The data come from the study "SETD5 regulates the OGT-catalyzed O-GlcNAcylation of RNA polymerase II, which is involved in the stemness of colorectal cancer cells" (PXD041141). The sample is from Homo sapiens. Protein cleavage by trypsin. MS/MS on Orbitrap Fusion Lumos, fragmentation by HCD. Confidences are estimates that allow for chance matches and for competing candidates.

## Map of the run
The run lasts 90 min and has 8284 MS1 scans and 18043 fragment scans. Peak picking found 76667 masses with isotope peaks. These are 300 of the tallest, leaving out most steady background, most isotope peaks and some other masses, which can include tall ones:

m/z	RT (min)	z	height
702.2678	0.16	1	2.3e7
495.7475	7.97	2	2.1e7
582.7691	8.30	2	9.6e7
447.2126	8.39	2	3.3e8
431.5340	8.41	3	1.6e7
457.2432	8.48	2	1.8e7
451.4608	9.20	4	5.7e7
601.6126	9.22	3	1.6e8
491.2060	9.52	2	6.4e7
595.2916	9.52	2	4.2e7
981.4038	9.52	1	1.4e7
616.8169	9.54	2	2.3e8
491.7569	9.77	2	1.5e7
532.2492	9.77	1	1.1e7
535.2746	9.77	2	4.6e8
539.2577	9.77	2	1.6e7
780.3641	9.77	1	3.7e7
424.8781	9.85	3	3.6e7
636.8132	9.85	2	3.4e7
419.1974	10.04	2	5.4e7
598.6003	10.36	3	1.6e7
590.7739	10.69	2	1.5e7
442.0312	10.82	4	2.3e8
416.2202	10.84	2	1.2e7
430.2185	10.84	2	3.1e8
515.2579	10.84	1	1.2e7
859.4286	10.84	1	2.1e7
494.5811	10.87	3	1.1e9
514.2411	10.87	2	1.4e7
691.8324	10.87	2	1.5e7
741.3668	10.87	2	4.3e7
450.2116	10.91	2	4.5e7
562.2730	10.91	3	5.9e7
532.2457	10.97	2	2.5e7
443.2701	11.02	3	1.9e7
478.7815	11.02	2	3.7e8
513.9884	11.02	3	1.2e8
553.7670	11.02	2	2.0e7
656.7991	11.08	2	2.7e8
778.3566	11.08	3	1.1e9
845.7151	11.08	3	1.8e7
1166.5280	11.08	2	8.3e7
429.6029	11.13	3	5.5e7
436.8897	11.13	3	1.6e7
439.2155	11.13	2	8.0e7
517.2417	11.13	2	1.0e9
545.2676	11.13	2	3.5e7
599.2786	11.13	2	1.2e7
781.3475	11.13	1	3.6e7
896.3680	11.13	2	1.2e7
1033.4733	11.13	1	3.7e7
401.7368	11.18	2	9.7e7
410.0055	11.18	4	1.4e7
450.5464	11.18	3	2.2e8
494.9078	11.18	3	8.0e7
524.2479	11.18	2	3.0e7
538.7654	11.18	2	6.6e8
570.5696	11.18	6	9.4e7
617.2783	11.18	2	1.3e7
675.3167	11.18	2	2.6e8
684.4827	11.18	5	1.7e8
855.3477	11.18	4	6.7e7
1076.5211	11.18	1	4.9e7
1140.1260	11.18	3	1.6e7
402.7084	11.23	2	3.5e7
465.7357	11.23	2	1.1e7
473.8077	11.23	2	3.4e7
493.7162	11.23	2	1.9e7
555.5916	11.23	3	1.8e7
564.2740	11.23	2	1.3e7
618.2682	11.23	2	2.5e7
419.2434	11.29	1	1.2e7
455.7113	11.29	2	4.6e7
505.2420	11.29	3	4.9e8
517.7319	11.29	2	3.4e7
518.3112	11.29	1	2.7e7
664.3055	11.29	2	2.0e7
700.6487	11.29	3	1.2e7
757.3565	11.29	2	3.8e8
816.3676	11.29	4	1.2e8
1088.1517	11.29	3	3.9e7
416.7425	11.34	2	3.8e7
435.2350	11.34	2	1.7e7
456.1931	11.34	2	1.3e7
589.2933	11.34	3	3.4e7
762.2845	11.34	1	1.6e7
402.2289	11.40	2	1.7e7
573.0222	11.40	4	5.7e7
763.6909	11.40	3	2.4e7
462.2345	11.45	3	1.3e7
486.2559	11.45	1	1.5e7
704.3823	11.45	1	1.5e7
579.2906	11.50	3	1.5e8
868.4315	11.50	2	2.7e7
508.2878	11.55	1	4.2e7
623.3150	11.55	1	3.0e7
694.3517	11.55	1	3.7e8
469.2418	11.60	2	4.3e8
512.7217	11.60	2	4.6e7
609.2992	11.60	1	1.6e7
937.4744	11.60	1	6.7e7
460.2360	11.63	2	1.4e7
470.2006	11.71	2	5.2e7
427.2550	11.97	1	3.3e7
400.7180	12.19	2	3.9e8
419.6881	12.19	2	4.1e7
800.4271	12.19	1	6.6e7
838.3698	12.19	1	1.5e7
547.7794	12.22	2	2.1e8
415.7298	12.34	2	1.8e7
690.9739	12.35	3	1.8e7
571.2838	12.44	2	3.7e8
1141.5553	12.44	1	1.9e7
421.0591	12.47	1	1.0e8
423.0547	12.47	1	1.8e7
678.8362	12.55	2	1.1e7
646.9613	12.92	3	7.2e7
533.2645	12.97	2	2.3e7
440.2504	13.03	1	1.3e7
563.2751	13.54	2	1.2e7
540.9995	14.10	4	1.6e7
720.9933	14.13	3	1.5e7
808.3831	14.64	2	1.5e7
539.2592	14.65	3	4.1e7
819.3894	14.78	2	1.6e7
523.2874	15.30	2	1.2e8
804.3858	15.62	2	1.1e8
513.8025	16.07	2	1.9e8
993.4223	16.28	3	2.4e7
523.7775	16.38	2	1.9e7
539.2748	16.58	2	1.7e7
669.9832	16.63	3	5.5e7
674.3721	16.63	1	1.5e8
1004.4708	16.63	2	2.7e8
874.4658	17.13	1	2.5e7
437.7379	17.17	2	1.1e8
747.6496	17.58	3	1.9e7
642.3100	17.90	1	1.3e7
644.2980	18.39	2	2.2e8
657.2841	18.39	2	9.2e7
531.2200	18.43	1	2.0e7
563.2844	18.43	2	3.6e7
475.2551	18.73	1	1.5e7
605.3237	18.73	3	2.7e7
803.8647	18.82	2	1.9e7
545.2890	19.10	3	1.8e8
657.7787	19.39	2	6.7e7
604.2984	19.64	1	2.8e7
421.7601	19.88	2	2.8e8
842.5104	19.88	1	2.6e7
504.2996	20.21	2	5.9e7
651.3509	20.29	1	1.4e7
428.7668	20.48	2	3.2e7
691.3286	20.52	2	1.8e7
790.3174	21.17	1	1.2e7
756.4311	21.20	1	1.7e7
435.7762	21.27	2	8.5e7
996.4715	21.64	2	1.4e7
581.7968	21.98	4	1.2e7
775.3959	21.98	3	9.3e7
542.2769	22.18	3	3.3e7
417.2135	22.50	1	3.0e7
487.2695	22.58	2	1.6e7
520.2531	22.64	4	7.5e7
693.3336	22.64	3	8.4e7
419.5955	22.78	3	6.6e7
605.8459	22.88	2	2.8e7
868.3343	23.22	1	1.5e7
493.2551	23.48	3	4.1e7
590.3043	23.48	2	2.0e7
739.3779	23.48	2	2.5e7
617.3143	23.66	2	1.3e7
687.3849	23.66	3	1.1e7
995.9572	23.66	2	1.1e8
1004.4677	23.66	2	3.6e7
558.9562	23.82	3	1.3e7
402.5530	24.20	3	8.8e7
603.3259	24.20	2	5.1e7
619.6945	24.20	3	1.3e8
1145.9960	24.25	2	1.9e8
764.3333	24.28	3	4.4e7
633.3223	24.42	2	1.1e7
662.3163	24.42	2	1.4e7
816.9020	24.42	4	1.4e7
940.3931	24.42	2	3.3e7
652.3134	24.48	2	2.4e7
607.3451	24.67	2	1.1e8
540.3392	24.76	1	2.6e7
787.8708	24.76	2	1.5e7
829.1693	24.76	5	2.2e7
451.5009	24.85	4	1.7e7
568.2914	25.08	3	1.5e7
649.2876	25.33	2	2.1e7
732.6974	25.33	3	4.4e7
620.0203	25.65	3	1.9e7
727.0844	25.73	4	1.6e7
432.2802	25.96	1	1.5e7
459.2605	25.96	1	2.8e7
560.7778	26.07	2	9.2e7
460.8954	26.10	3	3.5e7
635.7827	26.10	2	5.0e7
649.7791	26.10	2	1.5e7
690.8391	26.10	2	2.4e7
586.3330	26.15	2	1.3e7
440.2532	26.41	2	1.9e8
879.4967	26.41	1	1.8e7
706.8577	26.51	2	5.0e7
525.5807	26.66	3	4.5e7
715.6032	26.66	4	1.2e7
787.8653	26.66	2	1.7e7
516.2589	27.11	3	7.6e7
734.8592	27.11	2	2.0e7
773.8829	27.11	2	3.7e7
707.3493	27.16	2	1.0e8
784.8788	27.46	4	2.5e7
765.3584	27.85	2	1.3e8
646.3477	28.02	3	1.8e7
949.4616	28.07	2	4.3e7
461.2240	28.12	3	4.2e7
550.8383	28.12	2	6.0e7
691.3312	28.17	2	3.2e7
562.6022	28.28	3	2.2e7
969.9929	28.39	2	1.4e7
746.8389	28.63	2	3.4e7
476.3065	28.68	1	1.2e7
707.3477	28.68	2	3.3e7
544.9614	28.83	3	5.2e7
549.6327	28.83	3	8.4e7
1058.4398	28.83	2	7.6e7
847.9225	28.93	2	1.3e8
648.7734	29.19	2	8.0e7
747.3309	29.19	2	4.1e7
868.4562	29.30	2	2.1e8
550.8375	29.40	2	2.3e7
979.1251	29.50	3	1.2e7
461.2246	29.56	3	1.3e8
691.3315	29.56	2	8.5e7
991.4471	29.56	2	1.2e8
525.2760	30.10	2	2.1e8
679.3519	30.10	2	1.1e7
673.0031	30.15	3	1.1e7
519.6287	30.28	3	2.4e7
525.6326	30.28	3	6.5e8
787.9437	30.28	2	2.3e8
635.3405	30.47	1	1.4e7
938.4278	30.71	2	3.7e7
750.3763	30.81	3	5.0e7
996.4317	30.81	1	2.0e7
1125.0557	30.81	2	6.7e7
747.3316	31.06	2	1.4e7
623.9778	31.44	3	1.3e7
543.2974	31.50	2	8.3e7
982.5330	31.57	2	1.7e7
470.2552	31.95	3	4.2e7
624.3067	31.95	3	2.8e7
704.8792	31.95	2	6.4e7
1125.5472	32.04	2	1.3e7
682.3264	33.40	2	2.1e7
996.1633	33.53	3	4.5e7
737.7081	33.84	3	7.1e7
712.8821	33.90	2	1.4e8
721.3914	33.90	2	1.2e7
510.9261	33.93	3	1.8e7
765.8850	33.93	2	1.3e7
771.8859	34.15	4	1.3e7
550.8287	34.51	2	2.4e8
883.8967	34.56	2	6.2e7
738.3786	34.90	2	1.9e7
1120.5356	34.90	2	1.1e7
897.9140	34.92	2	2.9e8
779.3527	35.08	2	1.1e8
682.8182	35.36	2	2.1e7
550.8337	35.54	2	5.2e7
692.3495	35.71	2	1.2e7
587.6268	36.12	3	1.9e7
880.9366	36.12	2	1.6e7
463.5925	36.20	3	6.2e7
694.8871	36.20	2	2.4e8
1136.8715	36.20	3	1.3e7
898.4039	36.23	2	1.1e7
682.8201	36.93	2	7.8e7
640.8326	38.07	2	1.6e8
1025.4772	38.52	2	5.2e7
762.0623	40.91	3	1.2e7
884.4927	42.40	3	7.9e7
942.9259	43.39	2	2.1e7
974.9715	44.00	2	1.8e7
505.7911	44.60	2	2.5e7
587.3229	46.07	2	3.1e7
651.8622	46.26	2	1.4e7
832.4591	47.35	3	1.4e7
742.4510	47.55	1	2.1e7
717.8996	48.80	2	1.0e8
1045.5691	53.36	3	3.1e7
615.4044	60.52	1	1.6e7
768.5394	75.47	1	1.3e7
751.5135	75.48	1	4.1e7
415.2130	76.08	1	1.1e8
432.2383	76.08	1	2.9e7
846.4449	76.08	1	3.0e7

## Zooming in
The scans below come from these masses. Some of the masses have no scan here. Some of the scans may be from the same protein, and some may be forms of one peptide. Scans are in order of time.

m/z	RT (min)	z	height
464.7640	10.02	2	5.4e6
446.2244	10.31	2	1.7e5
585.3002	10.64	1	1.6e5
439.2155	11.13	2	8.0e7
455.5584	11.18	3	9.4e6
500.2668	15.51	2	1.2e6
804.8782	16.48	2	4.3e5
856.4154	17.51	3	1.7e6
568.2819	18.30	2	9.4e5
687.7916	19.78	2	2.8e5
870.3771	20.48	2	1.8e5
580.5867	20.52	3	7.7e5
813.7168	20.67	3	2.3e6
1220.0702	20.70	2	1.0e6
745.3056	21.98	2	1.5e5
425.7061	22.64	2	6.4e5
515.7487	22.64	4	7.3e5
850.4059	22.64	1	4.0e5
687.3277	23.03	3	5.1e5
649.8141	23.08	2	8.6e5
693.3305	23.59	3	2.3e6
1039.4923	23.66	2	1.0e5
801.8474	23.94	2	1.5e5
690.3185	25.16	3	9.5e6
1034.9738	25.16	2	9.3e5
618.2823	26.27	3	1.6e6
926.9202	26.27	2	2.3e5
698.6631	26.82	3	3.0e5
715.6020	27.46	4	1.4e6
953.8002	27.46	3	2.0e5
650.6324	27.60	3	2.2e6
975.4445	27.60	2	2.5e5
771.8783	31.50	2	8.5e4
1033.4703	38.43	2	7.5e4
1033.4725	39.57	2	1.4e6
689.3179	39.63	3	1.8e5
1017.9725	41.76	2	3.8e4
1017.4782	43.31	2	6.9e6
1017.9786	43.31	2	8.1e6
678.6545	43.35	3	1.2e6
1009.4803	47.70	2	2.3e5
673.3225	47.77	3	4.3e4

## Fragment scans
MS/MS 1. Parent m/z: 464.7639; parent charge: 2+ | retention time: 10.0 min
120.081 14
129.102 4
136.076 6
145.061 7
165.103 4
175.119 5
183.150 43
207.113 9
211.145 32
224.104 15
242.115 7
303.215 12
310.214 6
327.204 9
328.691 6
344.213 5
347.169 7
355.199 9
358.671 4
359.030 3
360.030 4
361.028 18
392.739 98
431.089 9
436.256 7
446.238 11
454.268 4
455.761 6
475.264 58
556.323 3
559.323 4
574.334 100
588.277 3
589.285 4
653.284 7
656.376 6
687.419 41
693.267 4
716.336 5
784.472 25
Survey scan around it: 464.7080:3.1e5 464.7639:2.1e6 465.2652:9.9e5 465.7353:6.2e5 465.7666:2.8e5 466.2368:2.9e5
Sequence: GSPLVGDRK
Probability correct: 0.99
From: Histone-lysine N-methyltransferase SETD5 (SETD5, Q9C0A6)
Ion assignments: y1-H2O (129.102), b2 (145.061), internal PL-CO (183.150), internal PL (211.145), b3-H2O (224.104), b3 (242.115), y2 (303.215), internal PLV (310.214), a4 (327.204), y6++ (344.213), b4 (355.199), y7++ (392.739), y8++ (436.256), b5 (454.268), parent-H2O++ (455.761), y4 (475.264), y5-H2O (556.323), y5 (574.334), y6 (687.419), y7 (784.472)

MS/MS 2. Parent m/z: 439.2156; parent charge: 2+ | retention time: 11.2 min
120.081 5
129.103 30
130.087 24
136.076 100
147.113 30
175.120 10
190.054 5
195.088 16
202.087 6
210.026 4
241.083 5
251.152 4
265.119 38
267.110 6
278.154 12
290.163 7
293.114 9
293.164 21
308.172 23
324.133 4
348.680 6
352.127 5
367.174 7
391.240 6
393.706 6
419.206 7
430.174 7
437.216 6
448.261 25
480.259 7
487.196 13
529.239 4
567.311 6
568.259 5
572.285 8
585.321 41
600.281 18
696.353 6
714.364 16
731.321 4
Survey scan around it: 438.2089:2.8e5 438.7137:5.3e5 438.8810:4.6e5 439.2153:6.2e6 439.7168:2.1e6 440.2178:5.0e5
Sequence: YEHGLMK
Probability correct: 0.99
From: Histone-lysine N-methyltransferase SETD5 (SETD5, Q9C0A6)
Ion assignments: y1-H2O (129.103), y1-NH3 (130.087), Imm-Y (136.076), y1 (147.113), internal HG (195.088), a2 (265.119), internal EH (267.110), y2 (278.154), b2 (293.114), y5++ (293.164), internal HGL (308.172), internal EHG (324.133), y6-H2O++ (348.680), y3 (391.240), b3 (430.174), internal EHGL (437.216), y4 (448.261), b4 (487.196), a5 (572.285), y5 (585.321), b5 (600.281), y6-H2O (696.353), y6 (714.364), b6 (731.321)

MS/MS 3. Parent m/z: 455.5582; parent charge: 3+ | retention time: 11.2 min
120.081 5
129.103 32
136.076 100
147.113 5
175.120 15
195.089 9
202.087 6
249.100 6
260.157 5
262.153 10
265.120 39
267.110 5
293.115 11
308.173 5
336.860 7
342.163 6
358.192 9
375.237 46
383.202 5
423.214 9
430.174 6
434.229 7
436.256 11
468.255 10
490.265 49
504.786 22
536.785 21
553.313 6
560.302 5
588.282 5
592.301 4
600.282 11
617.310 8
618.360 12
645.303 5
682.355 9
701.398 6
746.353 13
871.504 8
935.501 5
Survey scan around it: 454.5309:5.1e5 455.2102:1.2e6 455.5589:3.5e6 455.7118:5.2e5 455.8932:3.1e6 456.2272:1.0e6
Compared with scan 2, this peptide measures about 487.24 Da heavier. Recurring here: that scan's b2, b3 and b5. Shifted by that mass, divided by the ion's charge: scan 2's y4 to 935.501 (y8 here), y5++ to 536.785 (y9++ here).
Sequence: YEHGLM(ox)KDLSR
Probability correct: 0.99
From: Histone-lysine N-methyltransferase SETD5 (SETD5, Q9C0A6)
Ion assignments: Imm-Y (136.076), y1 (175.120), internal HG (195.089), internal EH-H2O (249.100), y2 (262.153), a2 (265.120), internal EH (267.110), b2 (293.115), internal HGL (308.173), y9+++ (358.192), y3 (375.237), y6++ (383.202), b3 (430.174), parent-CH4SO+++ (434.229), y8-CH4SO++ (436.256), y8++ (468.255), y4 (490.265), y9-CH4SO++ (504.786), y9++ (536.785), y10-H2O++ (592.301), b5 (600.282), y5 (618.360), y6-CH4SO (701.398), y8-CH4SO (871.504), y8 (935.501)

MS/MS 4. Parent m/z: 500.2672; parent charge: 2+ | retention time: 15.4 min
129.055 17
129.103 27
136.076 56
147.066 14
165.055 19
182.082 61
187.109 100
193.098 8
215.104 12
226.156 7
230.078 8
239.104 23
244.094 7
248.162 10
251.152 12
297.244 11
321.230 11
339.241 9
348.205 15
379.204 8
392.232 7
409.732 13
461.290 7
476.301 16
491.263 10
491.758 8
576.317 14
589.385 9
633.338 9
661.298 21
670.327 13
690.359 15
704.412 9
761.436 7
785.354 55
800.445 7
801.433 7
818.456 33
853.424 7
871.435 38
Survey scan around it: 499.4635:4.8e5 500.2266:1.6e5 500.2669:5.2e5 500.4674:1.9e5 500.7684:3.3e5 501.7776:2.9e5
Sequence: KPLHLDGGY
Probability correct: 0.99
From: Histone-lysine N-methyltransferase SETD5 (SETD5, Q9C0A6)
Ion assignments: Imm-Y (136.076), y1 (182.082), b2 (226.156), internal DGG (230.078), y2 (239.104), internal LH (251.152), b3-H2O (321.230), b3 (339.241), internal PLH (348.205), b8++ (409.732), internal PLHL (461.290), b4 (476.301), parent-H2O++ (491.263), parent-NH3++ (491.758), internal PLHLD (576.317), b5 (589.385), internal PLHLDG (633.338), y6 (661.298), b6 (704.412), b7 (761.436), b8-H2O (800.445), b8-NH3 (801.433), b8 (818.456), y8-H2O (853.424), y8 (871.435)

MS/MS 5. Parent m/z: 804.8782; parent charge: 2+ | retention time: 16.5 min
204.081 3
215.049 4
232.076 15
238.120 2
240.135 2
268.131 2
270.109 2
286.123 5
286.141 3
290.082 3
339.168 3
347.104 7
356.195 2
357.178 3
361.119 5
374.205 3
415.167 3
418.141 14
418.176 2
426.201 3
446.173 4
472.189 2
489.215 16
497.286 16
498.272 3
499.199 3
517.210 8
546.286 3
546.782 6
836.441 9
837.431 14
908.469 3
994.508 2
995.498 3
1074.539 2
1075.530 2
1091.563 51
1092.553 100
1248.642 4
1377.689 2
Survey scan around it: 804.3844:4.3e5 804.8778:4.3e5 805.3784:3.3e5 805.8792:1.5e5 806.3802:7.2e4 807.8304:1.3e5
Sequence: AC(cam)EGVPSAPQN(deam)PPQR
Probability correct: 0.80
Lower-ranked matches: AC(cam)EGVPSAPQ(deam)NPPQR [0.15]
The site of the modification is ambiguous.
From: Histone-lysine N-methyltransferase SETD5 (SETD5, Q9C0A6)
Ion assignments (first sequence): a2 (204.081), b2 (232.076), internal EGV-H2O (268.131), internal EGV (286.141), internal C(cam)E (290.082), internal C(cam)EG (347.104), b3 (361.119), b4 (418.141), internal C(cam)EGV (446.173), a5 (489.215), y4 (497.286), b5-H2O (499.199), b5 (517.210), y10++ (546.782), y7 (837.431), y8 (908.469), y9 (995.498), y10-H2O (1074.539), y10-NH3 (1075.530), y10 (1092.553), y12 (1248.642), y13 (1377.689)

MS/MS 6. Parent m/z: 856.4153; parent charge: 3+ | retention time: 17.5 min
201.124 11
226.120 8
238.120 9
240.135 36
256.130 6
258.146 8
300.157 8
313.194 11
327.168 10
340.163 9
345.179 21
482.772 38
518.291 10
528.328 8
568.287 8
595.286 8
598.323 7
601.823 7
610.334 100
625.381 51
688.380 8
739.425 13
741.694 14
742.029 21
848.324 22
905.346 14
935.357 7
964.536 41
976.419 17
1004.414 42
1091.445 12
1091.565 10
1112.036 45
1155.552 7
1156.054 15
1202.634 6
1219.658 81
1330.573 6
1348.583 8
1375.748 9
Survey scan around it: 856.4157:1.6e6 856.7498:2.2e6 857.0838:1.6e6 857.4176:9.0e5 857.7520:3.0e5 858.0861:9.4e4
Sequence: GSLSPGGERAC(triox)EGVPSAPQNPPQRK
Probability correct: 0.35
Lower-ranked matches: other [0.65]
From: Histone-lysine N-methyltransferase SETD5 (SETD5, Q9C0A6), if the peptide is right
Ion assignments: internal SL (201.124), internal PQ (226.120), internal PSA-H2O (238.120), b3-H2O (240.135), internal PSA (256.130), b3 (258.146), y5++ (313.194), b4-H2O (327.168), internal PQN (340.163), b4 (345.179), y8++ (482.772), y9++ (518.291), y4 (528.328), internal PGGERA (568.287), internal PSAPQN (595.286), y11-NH3++ (601.823), y11++ (610.334), y5 (625.381), y13++ (688.380), y6 (739.425), y8 (964.536), y21++ (1112.036), y22++ (1155.552), y22++ M+1 (1156.054), y11-NH3 (1202.634), y11 (1219.658), b14-H2O (1330.573), b14 (1348.583), y13 (1375.748)

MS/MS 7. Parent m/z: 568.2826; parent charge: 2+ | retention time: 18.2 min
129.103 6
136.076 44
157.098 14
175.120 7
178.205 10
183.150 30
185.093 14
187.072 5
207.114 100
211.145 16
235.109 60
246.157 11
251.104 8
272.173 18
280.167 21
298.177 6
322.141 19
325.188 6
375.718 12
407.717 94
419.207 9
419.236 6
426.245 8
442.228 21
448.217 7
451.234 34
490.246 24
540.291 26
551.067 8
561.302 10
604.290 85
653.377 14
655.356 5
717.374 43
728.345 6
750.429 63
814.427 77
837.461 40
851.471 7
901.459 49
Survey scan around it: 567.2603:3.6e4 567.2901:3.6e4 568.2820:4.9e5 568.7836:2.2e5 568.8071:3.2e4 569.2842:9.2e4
Sequence: AYSPLNAM(ox)PR
Probability correct: 0.99
From: Histone-lysine N-methyltransferase SETD5 (SETD5, Q9C0A6)
Ion assignments: Imm-Y (136.076), internal SP-CO (157.098), y1 (175.120), internal PL-CO (183.150), internal SP (185.093), a2 (207.114), internal PL (211.145), b2 (235.109), internal YS (251.104), y2 (272.173), internal SPL-H2O (280.167), internal SPL (298.177), b3 (322.141), internal PLN (325.188), y7-CH4SO++ (375.718), y7++ (407.717), y3 (419.207), y8-CH4SO++ (419.236), y4-CH4SO (426.245), y8-H2O++ (442.228), y8++ (451.234), y4 (490.246), y5-CH4SO (540.291), y5 (604.290), y6-CH4SO (653.377), y6 (717.374), y7-CH4SO (750.429), y7 (814.427), y8-CH4SO (837.461), y8 (901.459)

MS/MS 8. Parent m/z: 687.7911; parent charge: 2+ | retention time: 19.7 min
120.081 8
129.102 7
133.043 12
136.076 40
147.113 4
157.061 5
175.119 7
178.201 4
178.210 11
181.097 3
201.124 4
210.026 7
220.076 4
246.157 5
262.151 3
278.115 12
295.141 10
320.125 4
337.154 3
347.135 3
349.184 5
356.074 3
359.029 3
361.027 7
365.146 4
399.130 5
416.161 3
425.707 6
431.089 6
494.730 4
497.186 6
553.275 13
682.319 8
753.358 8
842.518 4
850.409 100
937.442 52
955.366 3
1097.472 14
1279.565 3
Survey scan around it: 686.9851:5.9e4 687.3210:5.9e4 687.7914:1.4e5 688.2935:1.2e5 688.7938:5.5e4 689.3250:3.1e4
Sequence: GGYC(cam)SPAEGFSSR
Probability correct: 0.99
From: Histone-lysine N-methyltransferase SETD5 (SETD5, Q9C0A6)
Ion assignments: Imm-F (120.081), Imm-C(cam) (133.043), Imm-Y (136.076), y1 (175.119), y2 (262.151), b3 (278.115), y3 (349.184), internal C(cam)SPA (416.161), y8++ (425.707), y5 (553.275), y6 (682.319), y7 (753.358), y8 (850.409), y9 (937.442), y10 (1097.472)

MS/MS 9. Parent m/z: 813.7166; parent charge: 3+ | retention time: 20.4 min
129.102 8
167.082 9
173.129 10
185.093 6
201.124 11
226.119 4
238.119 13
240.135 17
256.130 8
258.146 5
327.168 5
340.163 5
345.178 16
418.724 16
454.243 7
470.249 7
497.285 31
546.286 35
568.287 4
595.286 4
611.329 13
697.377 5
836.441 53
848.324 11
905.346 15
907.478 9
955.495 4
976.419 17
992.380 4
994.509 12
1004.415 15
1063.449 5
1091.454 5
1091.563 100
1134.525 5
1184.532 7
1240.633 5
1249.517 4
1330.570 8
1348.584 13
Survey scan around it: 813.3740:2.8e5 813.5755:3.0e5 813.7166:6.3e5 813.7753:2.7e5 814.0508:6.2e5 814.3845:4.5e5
Sequence: GSLSPGGERAC(triox)EGVPSAPQNPPQR
Probability correct: 0.35
Lower-ranked matches: other [0.65]
From: Histone-lysine N-methyltransferase SETD5 (SETD5, Q9C0A6), if the peptide is right
Ion assignments: internal SP-H2O (167.082), internal SL-CO (173.129), internal SP (185.093), internal SL (201.124), internal PQ (226.119), internal PSA-H2O (238.119), b3-H2O (240.135), internal PSA (256.130), b3 (258.146), b4-H2O (327.168), internal PQN (340.163), b4 (345.178), y7++ (418.724), y8++ (454.243), y4 (497.285), y10++ (546.286), internal PGGERA (568.287), internal PSAPQN (595.286), y5 (611.329), y7 (836.441), y8 (907.478), y9 (994.509), b11 (1063.449), y10 (1091.563), b13 (1249.517), b14-H2O (1330.570), b14 (1348.584)

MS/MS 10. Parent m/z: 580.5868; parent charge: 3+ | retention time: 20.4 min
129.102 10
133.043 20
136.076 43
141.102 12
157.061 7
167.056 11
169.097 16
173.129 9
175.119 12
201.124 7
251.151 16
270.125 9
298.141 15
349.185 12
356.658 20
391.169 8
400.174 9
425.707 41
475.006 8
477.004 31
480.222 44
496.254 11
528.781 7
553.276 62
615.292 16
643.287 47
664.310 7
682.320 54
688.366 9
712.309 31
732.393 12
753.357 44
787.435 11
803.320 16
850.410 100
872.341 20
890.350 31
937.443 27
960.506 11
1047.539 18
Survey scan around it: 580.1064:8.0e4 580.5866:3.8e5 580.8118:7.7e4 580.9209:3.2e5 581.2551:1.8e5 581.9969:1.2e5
Against scan 8, this peptide measures about 365.17 Da heavier. Shared peaks include that scan's y1, y3, y5, y6, y7, y8, y8++ and y9. Shifted by that mass: scan 8's b3 to 643.287 (b6 here).
Sequence: HLDGGYC(cam)SPAEGFSSR
Probability correct: 0.99
From: Histone-lysine N-methyltransferase SETD5 (SETD5, Q9C0A6)
Ion assignments: Imm-C(cam) (133.043), Imm-Y (136.076), internal PA-CO (141.102), internal PA (169.097), y1 (175.119), b2 (251.151), internal PAE (298.141), y3 (349.185), y8++ (425.707), b5 (480.222), y4 (496.254), y5 (553.276), a6 (615.292), b6 (643.287), y6-H2O (664.310), y6 (682.320), y7 (753.357), b7 (803.320), y8 (850.410), b8-H2O (872.341), b8 (890.350), y9 (937.443)

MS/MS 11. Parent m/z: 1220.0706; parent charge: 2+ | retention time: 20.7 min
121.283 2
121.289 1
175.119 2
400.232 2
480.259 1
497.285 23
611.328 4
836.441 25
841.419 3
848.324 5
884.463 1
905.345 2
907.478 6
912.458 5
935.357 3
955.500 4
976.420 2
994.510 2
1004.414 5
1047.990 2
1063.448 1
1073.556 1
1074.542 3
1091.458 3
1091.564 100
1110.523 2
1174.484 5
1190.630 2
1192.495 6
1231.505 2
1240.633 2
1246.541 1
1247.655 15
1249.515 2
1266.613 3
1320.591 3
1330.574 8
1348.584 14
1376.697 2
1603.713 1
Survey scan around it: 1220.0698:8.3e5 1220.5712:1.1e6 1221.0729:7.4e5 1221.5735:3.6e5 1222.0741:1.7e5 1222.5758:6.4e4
Sequence: GSLSPGGERAC(triox)EGVPSAPQNPPQR
Probability correct: 0.90
From: Histone-lysine N-methyltransferase SETD5 (SETD5, Q9C0A6)
Ion assignments: y1 (175.119), y3 (400.232), y4-NH3 (480.259), y4 (497.285), y5 (611.328), y7 (836.441), b9 (841.419), a10 (884.463), y8 (907.478), b10 (912.458), y9 (994.510), y20++ (1047.990), b11 (1063.448), y10-H2O (1073.556), y10-NH3 (1074.542), y10 (1091.564), b12-H2O (1174.484), y11 (1190.630), b12 (1192.495), b13-H2O (1231.505), y12 (1247.655), b13 (1249.515), a14 (1320.591), b14-H2O (1330.574), b14 (1348.584), y13 (1376.697), b17 (1603.713)

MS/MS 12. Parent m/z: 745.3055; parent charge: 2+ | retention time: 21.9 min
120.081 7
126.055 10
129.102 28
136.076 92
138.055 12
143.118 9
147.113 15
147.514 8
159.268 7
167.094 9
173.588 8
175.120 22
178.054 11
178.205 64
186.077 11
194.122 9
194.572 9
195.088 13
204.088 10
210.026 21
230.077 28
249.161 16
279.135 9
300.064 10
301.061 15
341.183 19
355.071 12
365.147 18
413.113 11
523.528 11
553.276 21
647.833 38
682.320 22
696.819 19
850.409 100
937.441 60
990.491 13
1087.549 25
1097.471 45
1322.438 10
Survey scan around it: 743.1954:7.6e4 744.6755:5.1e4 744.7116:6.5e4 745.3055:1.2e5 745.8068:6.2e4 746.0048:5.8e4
Relative to scan 8, this peptide measures about 115.03 Da heavier. Shared peaks include that scan's y1, y5, y6, y8, y9 and y10.
Sequence: DGGYC(cam)SPAEGFSSR
Probability correct: 0.99
From: Histone-lysine N-methyltransferase SETD5 (SETD5, Q9C0A6)
Ion assignments: Imm-F (120.081), Imm-Y (136.076), y1 (175.120), b3 (230.077), y5 (553.276), y6 (682.320), y8 (850.409), y9 (937.441), y10 (1097.471)

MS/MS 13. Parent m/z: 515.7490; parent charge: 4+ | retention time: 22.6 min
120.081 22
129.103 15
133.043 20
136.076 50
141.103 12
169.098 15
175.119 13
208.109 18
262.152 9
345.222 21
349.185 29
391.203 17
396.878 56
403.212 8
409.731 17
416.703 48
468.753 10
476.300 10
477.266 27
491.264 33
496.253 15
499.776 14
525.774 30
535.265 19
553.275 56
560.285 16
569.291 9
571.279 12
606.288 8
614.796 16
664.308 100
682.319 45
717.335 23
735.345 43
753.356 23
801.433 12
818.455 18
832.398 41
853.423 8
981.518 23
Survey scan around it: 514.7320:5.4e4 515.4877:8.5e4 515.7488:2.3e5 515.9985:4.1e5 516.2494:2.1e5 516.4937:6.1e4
Sequence: not identified

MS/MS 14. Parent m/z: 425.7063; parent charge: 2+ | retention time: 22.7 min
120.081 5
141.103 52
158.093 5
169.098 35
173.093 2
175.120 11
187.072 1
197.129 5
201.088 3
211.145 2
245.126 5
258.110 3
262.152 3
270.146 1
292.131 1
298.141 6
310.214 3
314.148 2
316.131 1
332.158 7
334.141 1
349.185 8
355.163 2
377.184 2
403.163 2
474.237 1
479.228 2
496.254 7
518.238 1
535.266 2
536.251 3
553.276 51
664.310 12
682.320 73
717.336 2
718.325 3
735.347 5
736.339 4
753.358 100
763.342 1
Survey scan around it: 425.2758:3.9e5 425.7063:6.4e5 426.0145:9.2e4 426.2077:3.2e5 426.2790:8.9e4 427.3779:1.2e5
Compared with scan 8, the neutral mass is about 524.17 Da lighter. Recurring here: scan 8's y1, y2, y3, y5, y6 and y7.
Sequence: PAEGFSSR
Probability correct: 0.99
From: Histone-lysine N-methyltransferase SETD5 (SETD5, Q9C0A6)
Ion assignments: Imm-F (120.081), a2 (141.103), y1-NH3 (158.093), b2 (169.098), internal AE-CO (173.093), y1 (175.120), internal EG (187.072), internal AE (201.088), y2-NH3 (245.126), internal AEG (258.110), y2 (262.152), a3 (270.146), internal GFS (292.131), b3 (298.141), internal EGF-H2O (316.131), y3-NH3 (332.158), internal EGF (334.141), y3 (349.185), b4 (355.163), y7++ (377.184), y4-NH3 (479.228), y4 (496.254), y5-H2O (535.266), y5-NH3 (536.251), y5 (553.276), y6-H2O (664.310), y6 (682.320), y7-H2O (735.347), y7 (753.358)

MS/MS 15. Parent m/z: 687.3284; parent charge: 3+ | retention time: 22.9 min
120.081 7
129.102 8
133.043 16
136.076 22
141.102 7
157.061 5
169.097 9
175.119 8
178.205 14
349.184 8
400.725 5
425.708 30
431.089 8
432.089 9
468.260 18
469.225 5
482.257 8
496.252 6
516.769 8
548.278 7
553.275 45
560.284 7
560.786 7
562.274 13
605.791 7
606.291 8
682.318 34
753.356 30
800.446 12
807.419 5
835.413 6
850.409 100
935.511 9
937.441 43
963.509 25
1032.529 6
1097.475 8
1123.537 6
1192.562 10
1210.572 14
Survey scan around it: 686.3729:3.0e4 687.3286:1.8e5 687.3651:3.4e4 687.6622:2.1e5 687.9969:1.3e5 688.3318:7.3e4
Relative to scan 10, this peptide measures about 320.22 Da heavier. The peaks in common include scan 10's y3, y4, y5, y6, y7, y8, y8++ and y9. Shifted by that mass: that scan's b5 to 800.446 (b8 here), b6 to 963.509 (b9 here), b7 to 1123.537 (b10 here), b8 to 1210.572 (b11 here).
Sequence: KPLHLD(-h2o)GGYC(cam)SPAEGFSSR
Probability correct: 0.80
Lower-ranked matches: other [0.20]
From: Histone-lysine N-methyltransferase SETD5 (SETD5, Q9C0A6), if the peptide is right
Ion assignments: Imm-F (120.081), Imm-C(cam) (133.043), Imm-Y (136.076), internal PA-CO (141.102), internal PA (169.097), y1 (175.119), y3 (349.184), b8++ (400.725), y8++ (425.708), y9++ (469.225), b9++ (482.257), y4 (496.252), y5 (553.275), b10++ (562.274), b11++ (605.791), b11++ M+1 (606.291), y6 (682.318), y7 (753.356), b8 (800.446), y8 (850.409), a9 (935.511), y9 (937.441), b9 (963.509), y10 (1097.475), b10 (1123.537), b11-H2O (1192.562), b11 (1210.572)

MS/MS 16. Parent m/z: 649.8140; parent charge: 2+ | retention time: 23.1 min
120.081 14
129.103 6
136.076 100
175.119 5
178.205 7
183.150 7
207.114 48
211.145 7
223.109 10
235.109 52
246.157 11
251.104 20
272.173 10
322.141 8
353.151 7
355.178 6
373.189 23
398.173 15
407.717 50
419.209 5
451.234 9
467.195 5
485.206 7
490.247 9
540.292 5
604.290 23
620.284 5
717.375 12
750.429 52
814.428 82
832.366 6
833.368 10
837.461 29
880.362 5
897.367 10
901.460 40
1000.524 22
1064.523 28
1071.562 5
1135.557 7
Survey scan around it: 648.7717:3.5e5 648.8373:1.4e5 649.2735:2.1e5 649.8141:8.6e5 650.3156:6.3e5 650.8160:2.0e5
Against scan 7, this peptide measures about 163.06 Da heavier. The peaks in common include that scan's y3, y4, y5, y6, y7, y7++, y8 and y8++. Moved by the same mass: scan 7's b2 to 398.173 (b3 here), b3 to 485.206 (b4 here).
Sequence: YAYSPLNAM(ox)PR
Probability correct: 0.99
From: Histone-lysine N-methyltransferase SETD5 (SETD5, Q9C0A6)
Ion assignments: Imm-Y (136.076), y1 (175.119), internal PL-CO (183.150), a2 (207.114), internal PL (211.145), internal YS-CO (223.109), b2 (235.109), internal YS (251.104), y2 (272.173), internal AYS (322.141), b3 (398.173), y7++ (407.717), y3 (419.209), y8++ (451.234), b4-H2O (467.195), b4 (485.206), y4 (490.247), y5-CH4SO (540.292), y5 (604.290), y6 (717.375), y7-CH4SO (750.429), y7 (814.428), y8-CH4SO (837.461), y8 (901.460), y9-CH4SO (1000.524), y9 (1064.523), y10-CH4SO (1071.562), y10 (1135.557)

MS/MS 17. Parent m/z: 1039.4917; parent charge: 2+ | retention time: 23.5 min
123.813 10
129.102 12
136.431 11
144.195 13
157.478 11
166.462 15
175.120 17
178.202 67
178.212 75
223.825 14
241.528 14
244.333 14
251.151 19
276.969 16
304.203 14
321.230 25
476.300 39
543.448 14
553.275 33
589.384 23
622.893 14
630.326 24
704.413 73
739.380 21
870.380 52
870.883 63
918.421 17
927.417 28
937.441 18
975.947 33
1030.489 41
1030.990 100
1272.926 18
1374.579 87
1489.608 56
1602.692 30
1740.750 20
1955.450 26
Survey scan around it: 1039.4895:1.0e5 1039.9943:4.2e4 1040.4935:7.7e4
Against scan 10, the neutral mass is about 338.23 Da heavier. The peaks in common include that scan's y1, y5 and y9. Shifted by that mass: that scan's b2 to 589.384 (b5 here).
Sequence: KPLHLDGGYC(cam)SPAEGFSSR
Probability correct: 0.90
From: Histone-lysine N-methyltransferase SETD5 (SETD5, Q9C0A6)
Ion assignments: y1 (175.120), internal LH (251.151), b3-H2O (321.230), b4 (476.300), y5 (553.275), b5 (589.384), b6 (704.413), y16++ (870.380), y16++ M+1 (870.883), y9 (937.441), parent-H2O++ (1030.489), parent-NH3++ (1030.990), y13 (1374.579), y14 (1489.608), y15 (1602.692)

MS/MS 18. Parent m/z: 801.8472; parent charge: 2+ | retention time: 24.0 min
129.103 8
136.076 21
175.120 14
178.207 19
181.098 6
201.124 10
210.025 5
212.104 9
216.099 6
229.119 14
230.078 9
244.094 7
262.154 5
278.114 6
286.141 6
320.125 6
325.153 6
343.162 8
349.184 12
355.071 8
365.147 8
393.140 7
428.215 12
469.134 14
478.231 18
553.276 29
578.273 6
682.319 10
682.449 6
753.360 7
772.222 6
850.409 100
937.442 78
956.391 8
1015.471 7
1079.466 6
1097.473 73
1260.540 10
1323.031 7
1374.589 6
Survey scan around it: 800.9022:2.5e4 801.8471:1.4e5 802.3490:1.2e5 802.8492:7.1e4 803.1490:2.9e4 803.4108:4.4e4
Compared with scan 12, this peptide measures about 113.08 Da heavier. Recurring here: scan 12's y1, y5, y6, y8, y9 and y10. Moved by the same mass: that scan's b3 to 343.162 (b4 here).
Sequence: LDGGYC(cam)SPAEGFSSR
Probability correct: 0.99
From: Histone-lysine N-methyltransferase SETD5 (SETD5, Q9C0A6)
Ion assignments: Imm-Y (136.076), y1 (175.120), a2 (201.124), b2 (229.119), internal DGG (230.078), y2 (262.154), internal GGY (278.114), b3 (286.141), b4-H2O (325.153), b4 (343.162), y3 (349.184), internal DGGY (393.140), y5 (553.276), y6 (682.319), y7 (753.360), y8 (850.409), y9 (937.442), y10-H2O (1079.466), y10 (1097.473), y11 (1260.540), y13 (1374.589)

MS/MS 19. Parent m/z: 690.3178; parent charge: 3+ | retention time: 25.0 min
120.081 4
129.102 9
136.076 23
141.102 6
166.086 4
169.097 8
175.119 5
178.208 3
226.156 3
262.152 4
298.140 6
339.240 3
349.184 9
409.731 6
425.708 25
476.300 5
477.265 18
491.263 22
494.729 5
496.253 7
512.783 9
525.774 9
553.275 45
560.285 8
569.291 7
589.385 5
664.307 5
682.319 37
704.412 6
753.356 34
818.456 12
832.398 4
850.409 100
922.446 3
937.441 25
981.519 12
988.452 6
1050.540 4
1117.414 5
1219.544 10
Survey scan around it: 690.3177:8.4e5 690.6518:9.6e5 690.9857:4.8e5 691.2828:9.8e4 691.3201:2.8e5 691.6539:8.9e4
Against scan 17, this peptide measures about 9.04 Da lighter. Recurring here: that scan's b4, b5, b6, y1, y5 and y9.
Sequence: KPLHLDGGYC(triox)SPAEGFSSR
Probability correct: 0.90
From: Histone-lysine N-methyltransferase SETD5 (SETD5, Q9C0A6)
Ion assignments: Imm-F (120.081), Imm-Y (136.076), internal PA-CO (141.102), internal PA (169.097), y1 (175.119), b2 (226.156), y2 (262.152), internal PAE (298.140), b3 (339.240), y3 (349.184), b8++ (409.731), y8++ (425.708), b4 (476.300), b9++ (491.263), y4 (496.253), y5 (553.275), b5 (589.385), y6-H2O (664.307), y6 (682.319), b6 (704.412), y7 (753.356), b8 (818.456), y8-H2O (832.398), y8 (850.409), y9 (937.441), b9 (981.519), b11 (1219.544)

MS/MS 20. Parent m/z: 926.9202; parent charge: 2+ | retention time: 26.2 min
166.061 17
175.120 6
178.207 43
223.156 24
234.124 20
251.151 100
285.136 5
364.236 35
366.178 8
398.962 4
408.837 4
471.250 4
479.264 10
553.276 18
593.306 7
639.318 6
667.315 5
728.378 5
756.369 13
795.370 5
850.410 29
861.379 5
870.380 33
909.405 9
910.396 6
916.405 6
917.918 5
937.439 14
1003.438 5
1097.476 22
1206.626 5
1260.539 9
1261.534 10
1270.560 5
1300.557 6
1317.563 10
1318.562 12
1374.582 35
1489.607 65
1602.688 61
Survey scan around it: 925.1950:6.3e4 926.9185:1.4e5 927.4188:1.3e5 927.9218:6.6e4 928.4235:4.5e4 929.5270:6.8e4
Compared with scan 10, this peptide measures about 113.09 Da heavier. The peaks in common include that scan's y1, y5, y8 and y9. Moved by the same mass: scan 10's b2 to 364.236 (b3 here), b5 to 593.306 (b6 here), b6 to 756.369 (b7 here), b7 to 916.405 (b8 here), b8 to 1003.438 (b9 here).
Sequence: LHLDGGYC(cam)SPAEGFSSR
Probability correct: 0.99
From: Histone-lysine N-methyltransferase SETD5 (SETD5, Q9C0A6)
Ion assignments: y1 (175.120), a2 (223.156), b2 (251.151), b3 (364.236), internal HLD (366.178), b4 (479.264), y5 (553.276), b6 (593.306), a7 (728.378), b7 (756.369), y8 (850.410), y16-H2O++ (861.379), y16++ (870.380), b8 (916.405), parent-H2O++ (917.918), y9 (937.439), b9 (1003.438), y10 (1097.476), y11 (1260.539), y11 M+1 (1261.534), b12 (1300.557), y12 (1317.563), y12 M+1 (1318.562), y13 (1374.582), y14 (1489.607), y15 (1602.688)

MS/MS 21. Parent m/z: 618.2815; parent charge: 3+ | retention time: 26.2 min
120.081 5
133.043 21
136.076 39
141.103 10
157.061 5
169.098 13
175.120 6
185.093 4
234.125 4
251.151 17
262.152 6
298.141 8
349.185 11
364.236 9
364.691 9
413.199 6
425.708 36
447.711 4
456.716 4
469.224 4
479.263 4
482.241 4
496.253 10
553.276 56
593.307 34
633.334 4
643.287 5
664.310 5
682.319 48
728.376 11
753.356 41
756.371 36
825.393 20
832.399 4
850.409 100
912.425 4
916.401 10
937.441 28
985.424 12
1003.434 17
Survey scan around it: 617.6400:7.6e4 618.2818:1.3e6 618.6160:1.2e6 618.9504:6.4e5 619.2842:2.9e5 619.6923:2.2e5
Same neutral mass as scan 20, in a different charge state and at about the same time. Recurring here: that scan's b6, b7, b8, b9, y1, y5, y8 and y9.
Sequence: LHLDGGYC(cam)SPAEGFSSR
Probability correct: 0.99
From: Histone-lysine N-methyltransferase SETD5 (SETD5, Q9C0A6)
Ion assignments: Imm-F (120.081), Imm-C(cam) (133.043), Imm-Y (136.076), internal PA-CO (141.103), internal PA (169.098), y1 (175.120), internal SP (185.093), b2 (251.151), y2 (262.152), internal PAE (298.141), y3 (349.185), b3 (364.236), y8++ (425.708), y9++ (469.224), b4 (479.263), y4 (496.253), y5 (553.276), b6 (593.307), y6-H2O (664.310), y6 (682.319), a7 (728.376), y7 (753.356), b7 (756.371), y8-H2O (832.399), y8 (850.409), b8 (916.401), y9 (937.441), b9-H2O (985.424), b9 (1003.434)

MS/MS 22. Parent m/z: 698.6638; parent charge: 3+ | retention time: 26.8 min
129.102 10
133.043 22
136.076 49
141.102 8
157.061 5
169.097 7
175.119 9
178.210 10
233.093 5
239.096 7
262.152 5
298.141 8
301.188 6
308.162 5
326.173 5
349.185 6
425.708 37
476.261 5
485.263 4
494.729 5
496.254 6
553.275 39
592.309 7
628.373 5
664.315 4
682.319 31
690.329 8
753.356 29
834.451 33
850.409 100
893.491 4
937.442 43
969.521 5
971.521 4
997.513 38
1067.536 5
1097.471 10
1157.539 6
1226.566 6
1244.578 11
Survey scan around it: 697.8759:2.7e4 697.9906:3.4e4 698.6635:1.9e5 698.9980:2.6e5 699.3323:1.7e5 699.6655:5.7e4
Against scan 17, the neutral mass is about 16.00 Da heavier. Recurring here: scan 17's y1, y5 and y9.
Sequence: KPLH(ox)LDGGYC(cam)SPAEGFSSR
Probability correct: 0.60
Lower-ranked matches: KP(ox)LHLDGGYC(cam)SPAEGFSSR [0.10]; other [0.30]
The site of the modification is ambiguous.
From: Histone-lysine N-methyltransferase SETD5 (SETD5, Q9C0A6), if the peptide is right
Ion assignments (first sequence): Imm-C(cam) (133.043), Imm-Y (136.076), internal PA-CO (141.102), internal PA (169.097), y1 (175.119), y2 (262.152), internal PAE (298.141), y3 (349.185), y8++ (425.708), y4 (496.254), y5 (553.275), internal PLH(ox)LD (592.309), y6 (682.319), y7 (753.356), b8 (834.451), y8 (850.409), y9 (937.442), a9 (969.521), b9 (997.513), y10 (1097.471), b10 (1157.539), b11-H2O (1226.566), b11 (1244.578)

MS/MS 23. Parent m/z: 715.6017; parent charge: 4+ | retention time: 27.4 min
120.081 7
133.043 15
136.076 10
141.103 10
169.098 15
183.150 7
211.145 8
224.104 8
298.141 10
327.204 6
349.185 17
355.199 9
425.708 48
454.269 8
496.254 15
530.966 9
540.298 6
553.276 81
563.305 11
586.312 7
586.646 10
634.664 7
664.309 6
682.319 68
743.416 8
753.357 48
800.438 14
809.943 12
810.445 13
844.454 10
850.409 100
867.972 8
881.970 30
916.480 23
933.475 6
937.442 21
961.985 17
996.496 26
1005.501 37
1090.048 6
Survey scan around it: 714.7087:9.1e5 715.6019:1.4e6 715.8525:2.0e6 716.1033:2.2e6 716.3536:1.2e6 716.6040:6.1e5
Compared with scan 20, this peptide measures about 1006.55 Da heavier. Recurring here: scan 20's y5, y8 and y9.
Sequence: GSPLVGDRKPLHLDGGYC(cam)SPAEGFSSR
Probability correct: 0.90
From: Histone-lysine N-methyltransferase SETD5 (SETD5, Q9C0A6)
Ion assignments: Imm-F (120.081), Imm-C(cam) (133.043), Imm-Y (136.076), internal PA-CO (141.103), internal PA (169.098), internal PL-CO (183.150), internal PL (211.145), b3-H2O (224.104), internal PAE (298.141), a4 (327.204), y3 (349.185), b4 (355.199), y8++ (425.708), b5 (454.269), y4 (496.254), y5 (553.276), y6-H2O (664.309), y6 (682.319), b14++ (743.416), y7 (753.357), b16++ (800.438), y8 (850.409), b17++ (881.970), y9 (937.442), b18++ (961.985), b19-H2O++ (996.496), b19++ (1005.501)

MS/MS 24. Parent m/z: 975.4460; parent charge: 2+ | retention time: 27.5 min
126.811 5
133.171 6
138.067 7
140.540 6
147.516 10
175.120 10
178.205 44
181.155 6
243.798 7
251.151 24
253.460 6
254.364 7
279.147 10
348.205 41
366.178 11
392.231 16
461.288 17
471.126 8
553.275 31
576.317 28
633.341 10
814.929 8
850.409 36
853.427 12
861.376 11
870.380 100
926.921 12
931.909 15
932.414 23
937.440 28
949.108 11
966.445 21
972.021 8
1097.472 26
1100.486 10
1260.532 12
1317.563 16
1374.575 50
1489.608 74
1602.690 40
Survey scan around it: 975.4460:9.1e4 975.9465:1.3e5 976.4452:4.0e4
Relative to scan 20, the neutral mass is about 97.05 Da heavier. Recurring here: that scan's y9, y10, y11, y12, y13, y14, y15 and y16++. Moved by the same mass: that scan's b2 to 348.205 (b3 here), b3 to 461.288 (b4 here), b4 to 576.317 (b5 here), b7 to 853.427 (b8 here), b9 to 1100.486 (b10 here).
Sequence: PLHLDGGYC(cam)SPAEGFSSR
Probability correct: 0.99
From: Histone-lysine N-methyltransferase SETD5 (SETD5, Q9C0A6)
Ion assignments: y1 (175.120), internal LH (251.151), b3 (348.205), internal HLD (366.178), b4 (461.288), y5 (553.275), b5 (576.317), b6 (633.341), y8 (850.409), b8 (853.427), y16-H2O++ (861.376), y16++ (870.380), y17++ (926.921), y9 (937.440), parent-H2O++ (966.445), y10 (1097.472), b10 (1100.486), y11 (1260.532), y12 (1317.563), y13 (1374.575), y14 (1489.608), y15 (1602.690)

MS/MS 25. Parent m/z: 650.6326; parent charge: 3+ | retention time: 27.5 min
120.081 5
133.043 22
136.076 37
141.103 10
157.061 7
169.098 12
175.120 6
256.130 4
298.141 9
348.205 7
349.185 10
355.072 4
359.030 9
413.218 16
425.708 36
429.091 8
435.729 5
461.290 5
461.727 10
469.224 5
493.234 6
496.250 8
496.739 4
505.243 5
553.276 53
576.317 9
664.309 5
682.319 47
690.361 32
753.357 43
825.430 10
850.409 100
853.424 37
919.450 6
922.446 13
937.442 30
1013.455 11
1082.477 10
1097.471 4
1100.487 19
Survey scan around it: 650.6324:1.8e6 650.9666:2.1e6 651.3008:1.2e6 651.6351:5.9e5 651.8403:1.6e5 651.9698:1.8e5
Same neutral mass as scan 24, in a different charge state and at about the same time. Shared peaks include scan 24's b5, b8, b10, y1, y5, y8, y9 and y10.
Sequence: PLHLDGGYC(cam)SPAEGFSSR
Probability correct: 0.99
From: Histone-lysine N-methyltransferase SETD5 (SETD5, Q9C0A6)
Ion assignments: Imm-F (120.081), Imm-C(cam) (133.043), Imm-Y (136.076), internal PA-CO (141.103), internal PA (169.098), y1 (175.120), internal SPA (256.130), internal PAE (298.141), b3 (348.205), y3 (349.185), y8++ (425.708), b4 (461.290), y9++ (469.224), y4 (496.250), y5 (553.276), b5 (576.317), y6-H2O (664.309), y6 (682.319), b7 (690.361), y7 (753.357), a8 (825.430), y8 (850.409), b8 (853.424), y9 (937.442), b9 (1013.455), b10-H2O (1082.477), y10 (1097.471), b10 (1100.487)

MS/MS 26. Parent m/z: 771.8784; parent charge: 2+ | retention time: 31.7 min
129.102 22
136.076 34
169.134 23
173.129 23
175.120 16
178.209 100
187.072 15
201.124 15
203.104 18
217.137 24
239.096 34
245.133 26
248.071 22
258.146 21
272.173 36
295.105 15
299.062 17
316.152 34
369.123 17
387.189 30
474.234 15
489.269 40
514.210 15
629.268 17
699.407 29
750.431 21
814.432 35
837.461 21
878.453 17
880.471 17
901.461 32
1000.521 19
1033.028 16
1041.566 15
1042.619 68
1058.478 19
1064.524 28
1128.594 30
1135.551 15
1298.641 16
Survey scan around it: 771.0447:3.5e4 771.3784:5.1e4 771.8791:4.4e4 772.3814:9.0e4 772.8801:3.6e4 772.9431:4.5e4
Compared with scan 16, this peptide measures about 244.13 Da heavier. The peaks in common include that scan's y1, y2, y7, y8 and y9.
Sequence: LMYAYSPLNAM(ox)PR
Probability correct: 0.95
From: Histone-lysine N-methyltransferase SETD5 (SETD5, Q9C0A6)
Ion assignments: Imm-Y (136.076), y1 (175.120), a2 (217.137), b2 (245.133), y2 (272.173), y7-CH4SO (750.431), y7 (814.432), y8-CH4SO (837.461), y8 (901.461), y9-CH4SO (1000.521), y9 (1064.524)

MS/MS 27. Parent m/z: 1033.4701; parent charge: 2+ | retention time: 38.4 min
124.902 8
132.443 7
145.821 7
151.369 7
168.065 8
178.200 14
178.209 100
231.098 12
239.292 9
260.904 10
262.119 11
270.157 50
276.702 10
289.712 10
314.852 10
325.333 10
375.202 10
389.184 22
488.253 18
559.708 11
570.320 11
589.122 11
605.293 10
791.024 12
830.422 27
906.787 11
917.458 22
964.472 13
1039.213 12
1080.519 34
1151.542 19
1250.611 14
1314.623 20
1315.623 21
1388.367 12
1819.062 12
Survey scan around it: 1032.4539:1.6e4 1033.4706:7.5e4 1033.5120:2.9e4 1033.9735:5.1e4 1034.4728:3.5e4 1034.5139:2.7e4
Sequence: TEFNLM(ox)YAYSPLNAM(diox)PR
Probability correct: 0.35
Lower-ranked matches: other [0.65]
From: Histone-lysine N-methyltransferase SETD5 (SETD5, Q9C0A6), if the peptide is right
Ion assignments: b2 (231.098), internal FNL (375.202), b5 (605.293), y7 (830.422), y8 (917.458), y9 (1080.519), y10 (1151.542), y11 (1314.623), y11 M+1 (1315.623)

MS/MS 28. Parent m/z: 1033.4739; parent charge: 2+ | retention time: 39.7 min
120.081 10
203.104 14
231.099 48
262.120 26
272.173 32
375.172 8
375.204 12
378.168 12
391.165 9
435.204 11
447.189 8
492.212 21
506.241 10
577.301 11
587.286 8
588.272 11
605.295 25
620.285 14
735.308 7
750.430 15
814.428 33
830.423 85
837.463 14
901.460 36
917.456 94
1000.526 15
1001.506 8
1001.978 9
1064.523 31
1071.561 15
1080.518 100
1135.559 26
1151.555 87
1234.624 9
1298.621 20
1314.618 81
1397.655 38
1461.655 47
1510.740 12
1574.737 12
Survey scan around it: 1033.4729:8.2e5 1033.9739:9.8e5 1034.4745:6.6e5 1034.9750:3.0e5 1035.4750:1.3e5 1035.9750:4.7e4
Sequence: TEFNLM(ox)YAYSPLNAM(diox)PR
Probability correct: 0.90
From: Histone-lysine N-methyltransferase SETD5 (SETD5, Q9C0A6)
Ion assignments: Imm-F (120.081), a2 (203.104), b2 (231.099), internal FN (262.120), y2 (272.173), internal NLM(ox) (375.172), internal FNL (375.204), b3 (378.168), internal EFN (391.165), y3 (435.204), b4 (492.212), y4 (506.241), a5 (577.301), b5-H2O (587.286), b5-NH3 (588.272), b5 (605.295), y5 (620.285), b6-NH3 (735.308), y7 (830.423), y8 (917.456), y9 (1080.518), y10 (1151.555), y11 (1314.618), y12-CH4SO (1397.655), y12 (1461.655), y13-CH4SO (1510.740), y13 (1574.737)

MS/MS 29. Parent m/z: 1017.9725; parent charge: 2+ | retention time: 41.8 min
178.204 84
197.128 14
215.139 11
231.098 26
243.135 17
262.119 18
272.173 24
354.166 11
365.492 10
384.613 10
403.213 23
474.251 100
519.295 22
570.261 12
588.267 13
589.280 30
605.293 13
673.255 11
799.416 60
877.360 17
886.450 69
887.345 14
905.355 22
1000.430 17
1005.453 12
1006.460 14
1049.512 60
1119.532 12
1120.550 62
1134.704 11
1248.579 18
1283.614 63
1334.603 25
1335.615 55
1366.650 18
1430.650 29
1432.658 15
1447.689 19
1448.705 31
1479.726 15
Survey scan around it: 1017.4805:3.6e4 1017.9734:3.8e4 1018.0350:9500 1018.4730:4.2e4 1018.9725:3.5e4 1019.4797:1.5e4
Relative to scan 28, this peptide measures about 31.00 Da lighter. The peaks in common include that scan's b2, b5 and y2. Shifted by that mass: that scan's y5 to 589.280, y7 to 799.416, y8 to 886.450, y9 to 1049.512, y10 to 1120.550.
Sequence: TEFNLM(ox)YAYSPLN(deam)AMPR
Probability correct: 0.99
From: Histone-lysine N-methyltransferase SETD5 (SETD5, Q9C0A6)
Ion assignments: b2 (231.098), internal FN (262.119), y2 (272.173), y3 (403.213), y4 (474.251), b5-NH3 (588.267), y5 (589.280), b5 (605.293), y7 (799.416), y8 (886.450), y9 (1049.512), y10 (1120.550), y11 (1283.614), y12-CH4SO (1366.650), y12 (1430.650)

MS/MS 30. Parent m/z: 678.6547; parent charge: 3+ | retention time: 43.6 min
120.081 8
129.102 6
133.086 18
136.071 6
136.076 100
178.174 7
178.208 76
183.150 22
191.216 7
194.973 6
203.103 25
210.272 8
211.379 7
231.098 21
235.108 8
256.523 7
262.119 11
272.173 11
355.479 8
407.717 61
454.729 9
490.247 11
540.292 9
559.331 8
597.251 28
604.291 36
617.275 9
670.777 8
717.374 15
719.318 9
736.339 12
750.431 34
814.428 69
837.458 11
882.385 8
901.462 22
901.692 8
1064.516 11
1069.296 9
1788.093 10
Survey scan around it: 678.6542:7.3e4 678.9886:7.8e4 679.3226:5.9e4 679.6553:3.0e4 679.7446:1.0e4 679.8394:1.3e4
Against scan 26, the neutral mass is about 491.20 Da heavier. Recurring here: scan 26's y2, y7, y8 and y9. Shifted by that mass: scan 26's b2 to 736.339 (b6 here).
Sequence: TEFNLMYAYSPLNAM(ox)PR
Probability correct: 0.99
From: Histone-lysine N-methyltransferase SETD5 (SETD5, Q9C0A6)
Ion assignments: Imm-F (120.081), Imm-Y (136.076), a2 (203.103), b2 (231.098), internal YA (235.108), internal FN (262.119), y2 (272.173), y7++ (407.717), y4 (490.247), y5-CH4SO (540.292), y5 (604.291), y6 (717.374), b6 (736.339), y7-CH4SO (750.431), y7 (814.428), y8-CH4SO (837.458), y8 (901.462), y9 (1064.516)

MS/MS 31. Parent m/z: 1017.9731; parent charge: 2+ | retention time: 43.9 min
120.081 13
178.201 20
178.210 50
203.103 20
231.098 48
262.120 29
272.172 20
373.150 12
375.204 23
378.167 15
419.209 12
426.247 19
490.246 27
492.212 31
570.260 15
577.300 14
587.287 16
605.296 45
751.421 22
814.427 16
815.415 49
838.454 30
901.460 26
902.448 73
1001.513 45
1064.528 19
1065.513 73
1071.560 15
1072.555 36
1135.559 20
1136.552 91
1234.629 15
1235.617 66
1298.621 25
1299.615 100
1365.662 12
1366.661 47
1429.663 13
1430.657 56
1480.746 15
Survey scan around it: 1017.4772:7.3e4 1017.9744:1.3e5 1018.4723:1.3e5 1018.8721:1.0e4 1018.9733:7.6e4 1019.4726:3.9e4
The same precursor as scan 29, but 2 min later. A modification may sit on another residue here, which would move the fragments between the two sites. The peaks in common include scan 29's b2, b5 and y2.
Sequence: TEFNLMYAYSPLN(deam)AM(ox)PR
Probability correct: 0.95
From: Histone-lysine N-methyltransferase SETD5 (SETD5, Q9C0A6)
Ion assignments: Imm-F (120.081), a2 (203.103), b2 (231.098), internal FN (262.120), y2 (272.172), internal FNL (375.204), b3 (378.167), y3 (419.209), y4-CH4SO (426.247), y4 (490.246), b4 (492.212), a5 (577.300), b5-H2O (587.287), b5 (605.296), y7 (815.415), y8 (902.448), y9-CH4SO (1001.513), y9 (1065.513), y10 (1136.552), y11-CH4SO (1235.617), y11 (1299.615), y12-CH4SO (1366.661), b12 (1430.657)

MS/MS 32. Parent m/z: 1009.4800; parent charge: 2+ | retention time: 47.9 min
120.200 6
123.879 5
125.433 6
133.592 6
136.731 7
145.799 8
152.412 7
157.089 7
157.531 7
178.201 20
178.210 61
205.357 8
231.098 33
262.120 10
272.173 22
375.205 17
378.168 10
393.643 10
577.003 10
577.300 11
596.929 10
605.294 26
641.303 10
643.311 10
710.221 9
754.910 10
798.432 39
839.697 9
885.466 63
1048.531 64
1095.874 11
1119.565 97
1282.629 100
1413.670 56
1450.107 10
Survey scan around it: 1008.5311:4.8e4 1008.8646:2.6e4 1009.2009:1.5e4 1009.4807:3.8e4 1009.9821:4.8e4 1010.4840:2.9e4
Relative to scan 30, this peptide measures about 16.00 Da lighter. Recurring here: that scan's b2 and y2. Moved by the same mass: that scan's y7 to 798.432, y8 to 885.466, y9 to 1048.531.
Sequence: TEFNLMYAYSPLNAMPR
Probability correct: 0.99
From: Histone-lysine N-methyltransferase SETD5 (SETD5, Q9C0A6)
Ion assignments: b2 (231.098), internal FN (262.120), y2 (272.173), internal FNL (375.205), b3 (378.168), a5 (577.300), b5 (605.294), y7 (798.432), y8 (885.466), y9 (1048.531), y10 (1119.565), y11 (1282.629), y12 (1413.670)

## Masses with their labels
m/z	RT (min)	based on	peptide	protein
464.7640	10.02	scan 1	GSPLVGDRK	SETD5
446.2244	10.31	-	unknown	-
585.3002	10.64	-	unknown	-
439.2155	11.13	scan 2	YEHGLMK	SETD5
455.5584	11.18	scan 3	YEHGLM(ox)KDLSR	SETD5
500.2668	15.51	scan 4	KPLHLDGGY	SETD5
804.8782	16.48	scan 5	AC(cam)EGVPSAPQN(deam)PPQR (site uncertain)	SETD5
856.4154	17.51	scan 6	GSLSPGGERAC(triox)EGVPSAPQNPPQRK (only a guess)	SETD5, if the peptide is right
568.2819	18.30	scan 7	AYSPLNAM(ox)PR	SETD5
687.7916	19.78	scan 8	GGYC(cam)SPAEGFSSR	SETD5
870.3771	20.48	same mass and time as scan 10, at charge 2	HLDGGYC(cam)SPAEGFSSR	SETD5
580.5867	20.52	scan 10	HLDGGYC(cam)SPAEGFSSR	SETD5
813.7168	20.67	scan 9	GSLSPGGERAC(triox)EGVPSAPQNPPQR (only a guess)	SETD5, if the peptide is right
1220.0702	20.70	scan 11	GSLSPGGERAC(triox)EGVPSAPQNPPQR	SETD5
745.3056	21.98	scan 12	DGGYC(cam)SPAEGFSSR	SETD5
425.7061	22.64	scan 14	PAEGFSSR	SETD5
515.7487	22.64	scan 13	unknown	-
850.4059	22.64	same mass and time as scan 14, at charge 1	PAEGFSSR	SETD5
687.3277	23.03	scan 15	KPLHLD(-h2o)GGYC(cam)SPAEGFSSR (uncertain)	SETD5, if the peptide is right
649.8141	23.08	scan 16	YAYSPLNAM(ox)PR	SETD5
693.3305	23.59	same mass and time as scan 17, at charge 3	KPLHLDGGYC(cam)SPAEGFSSR	SETD5
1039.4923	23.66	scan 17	KPLHLDGGYC(cam)SPAEGFSSR	SETD5
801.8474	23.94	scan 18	LDGGYC(cam)SPAEGFSSR	SETD5
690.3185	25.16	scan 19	KPLHLDGGYC(triox)SPAEGFSSR	SETD5
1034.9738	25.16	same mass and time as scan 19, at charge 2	KPLHLDGGYC(triox)SPAEGFSSR	SETD5
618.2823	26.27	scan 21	LHLDGGYC(cam)SPAEGFSSR	SETD5
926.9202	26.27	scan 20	LHLDGGYC(cam)SPAEGFSSR	SETD5
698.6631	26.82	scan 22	KPLH(ox)LDGGYC(cam)SPAEGFSSR (uncertain)	SETD5, if the peptide is right
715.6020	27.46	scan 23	GSPLVGDRKPLHLDGGYC(cam)SPAEGFSSR	SETD5
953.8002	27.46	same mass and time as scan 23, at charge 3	GSPLVGDRKPLHLDGGYC(cam)SPAEGFSSR	SETD5
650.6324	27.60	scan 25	PLHLDGGYC(cam)SPAEGFSSR	SETD5
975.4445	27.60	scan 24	PLHLDGGYC(cam)SPAEGFSSR	SETD5
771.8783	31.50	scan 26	LMYAYSPLNAM(ox)PR	SETD5
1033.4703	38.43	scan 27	TEFNLM(ox)YAYSPLNAM(diox)PR (only a guess)	SETD5, if the peptide is right
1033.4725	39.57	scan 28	TEFNLM(ox)YAYSPLNAM(diox)PR	SETD5
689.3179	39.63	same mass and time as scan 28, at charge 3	TEFNLM(ox)YAYSPLNAM(diox)PR	SETD5
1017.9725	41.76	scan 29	TEFNLM(ox)YAYSPLN(deam)AMPR	SETD5
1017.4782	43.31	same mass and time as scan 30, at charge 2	TEFNLMYAYSPLNAM(ox)PR	SETD5
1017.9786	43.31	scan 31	TEFNLMYAYSPLN(deam)AM(ox)PR	SETD5
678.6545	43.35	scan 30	TEFNLMYAYSPLNAM(ox)PR	SETD5
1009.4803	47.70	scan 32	TEFNLMYAYSPLNAMPR	SETD5
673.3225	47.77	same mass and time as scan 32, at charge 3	TEFNLMYAYSPLNAMPR	SETD5

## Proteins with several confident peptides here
- Scans 1, 2, 3, 4, 5, 7, 8, 10, 11, 12, 14, 16, 17, 18, 19, 20, 21, 23, 24, 25, 26, 28, 29, 30, 31 and 32: 19 peptides of Histone-lysine N-methyltransferase SETD5 (SETD5, Q9C0A6). These scans cover residues 979-995 and 1002-1063 of its 1442 residues. Scans 6, 9, 15, 22 and 27 may belong here too.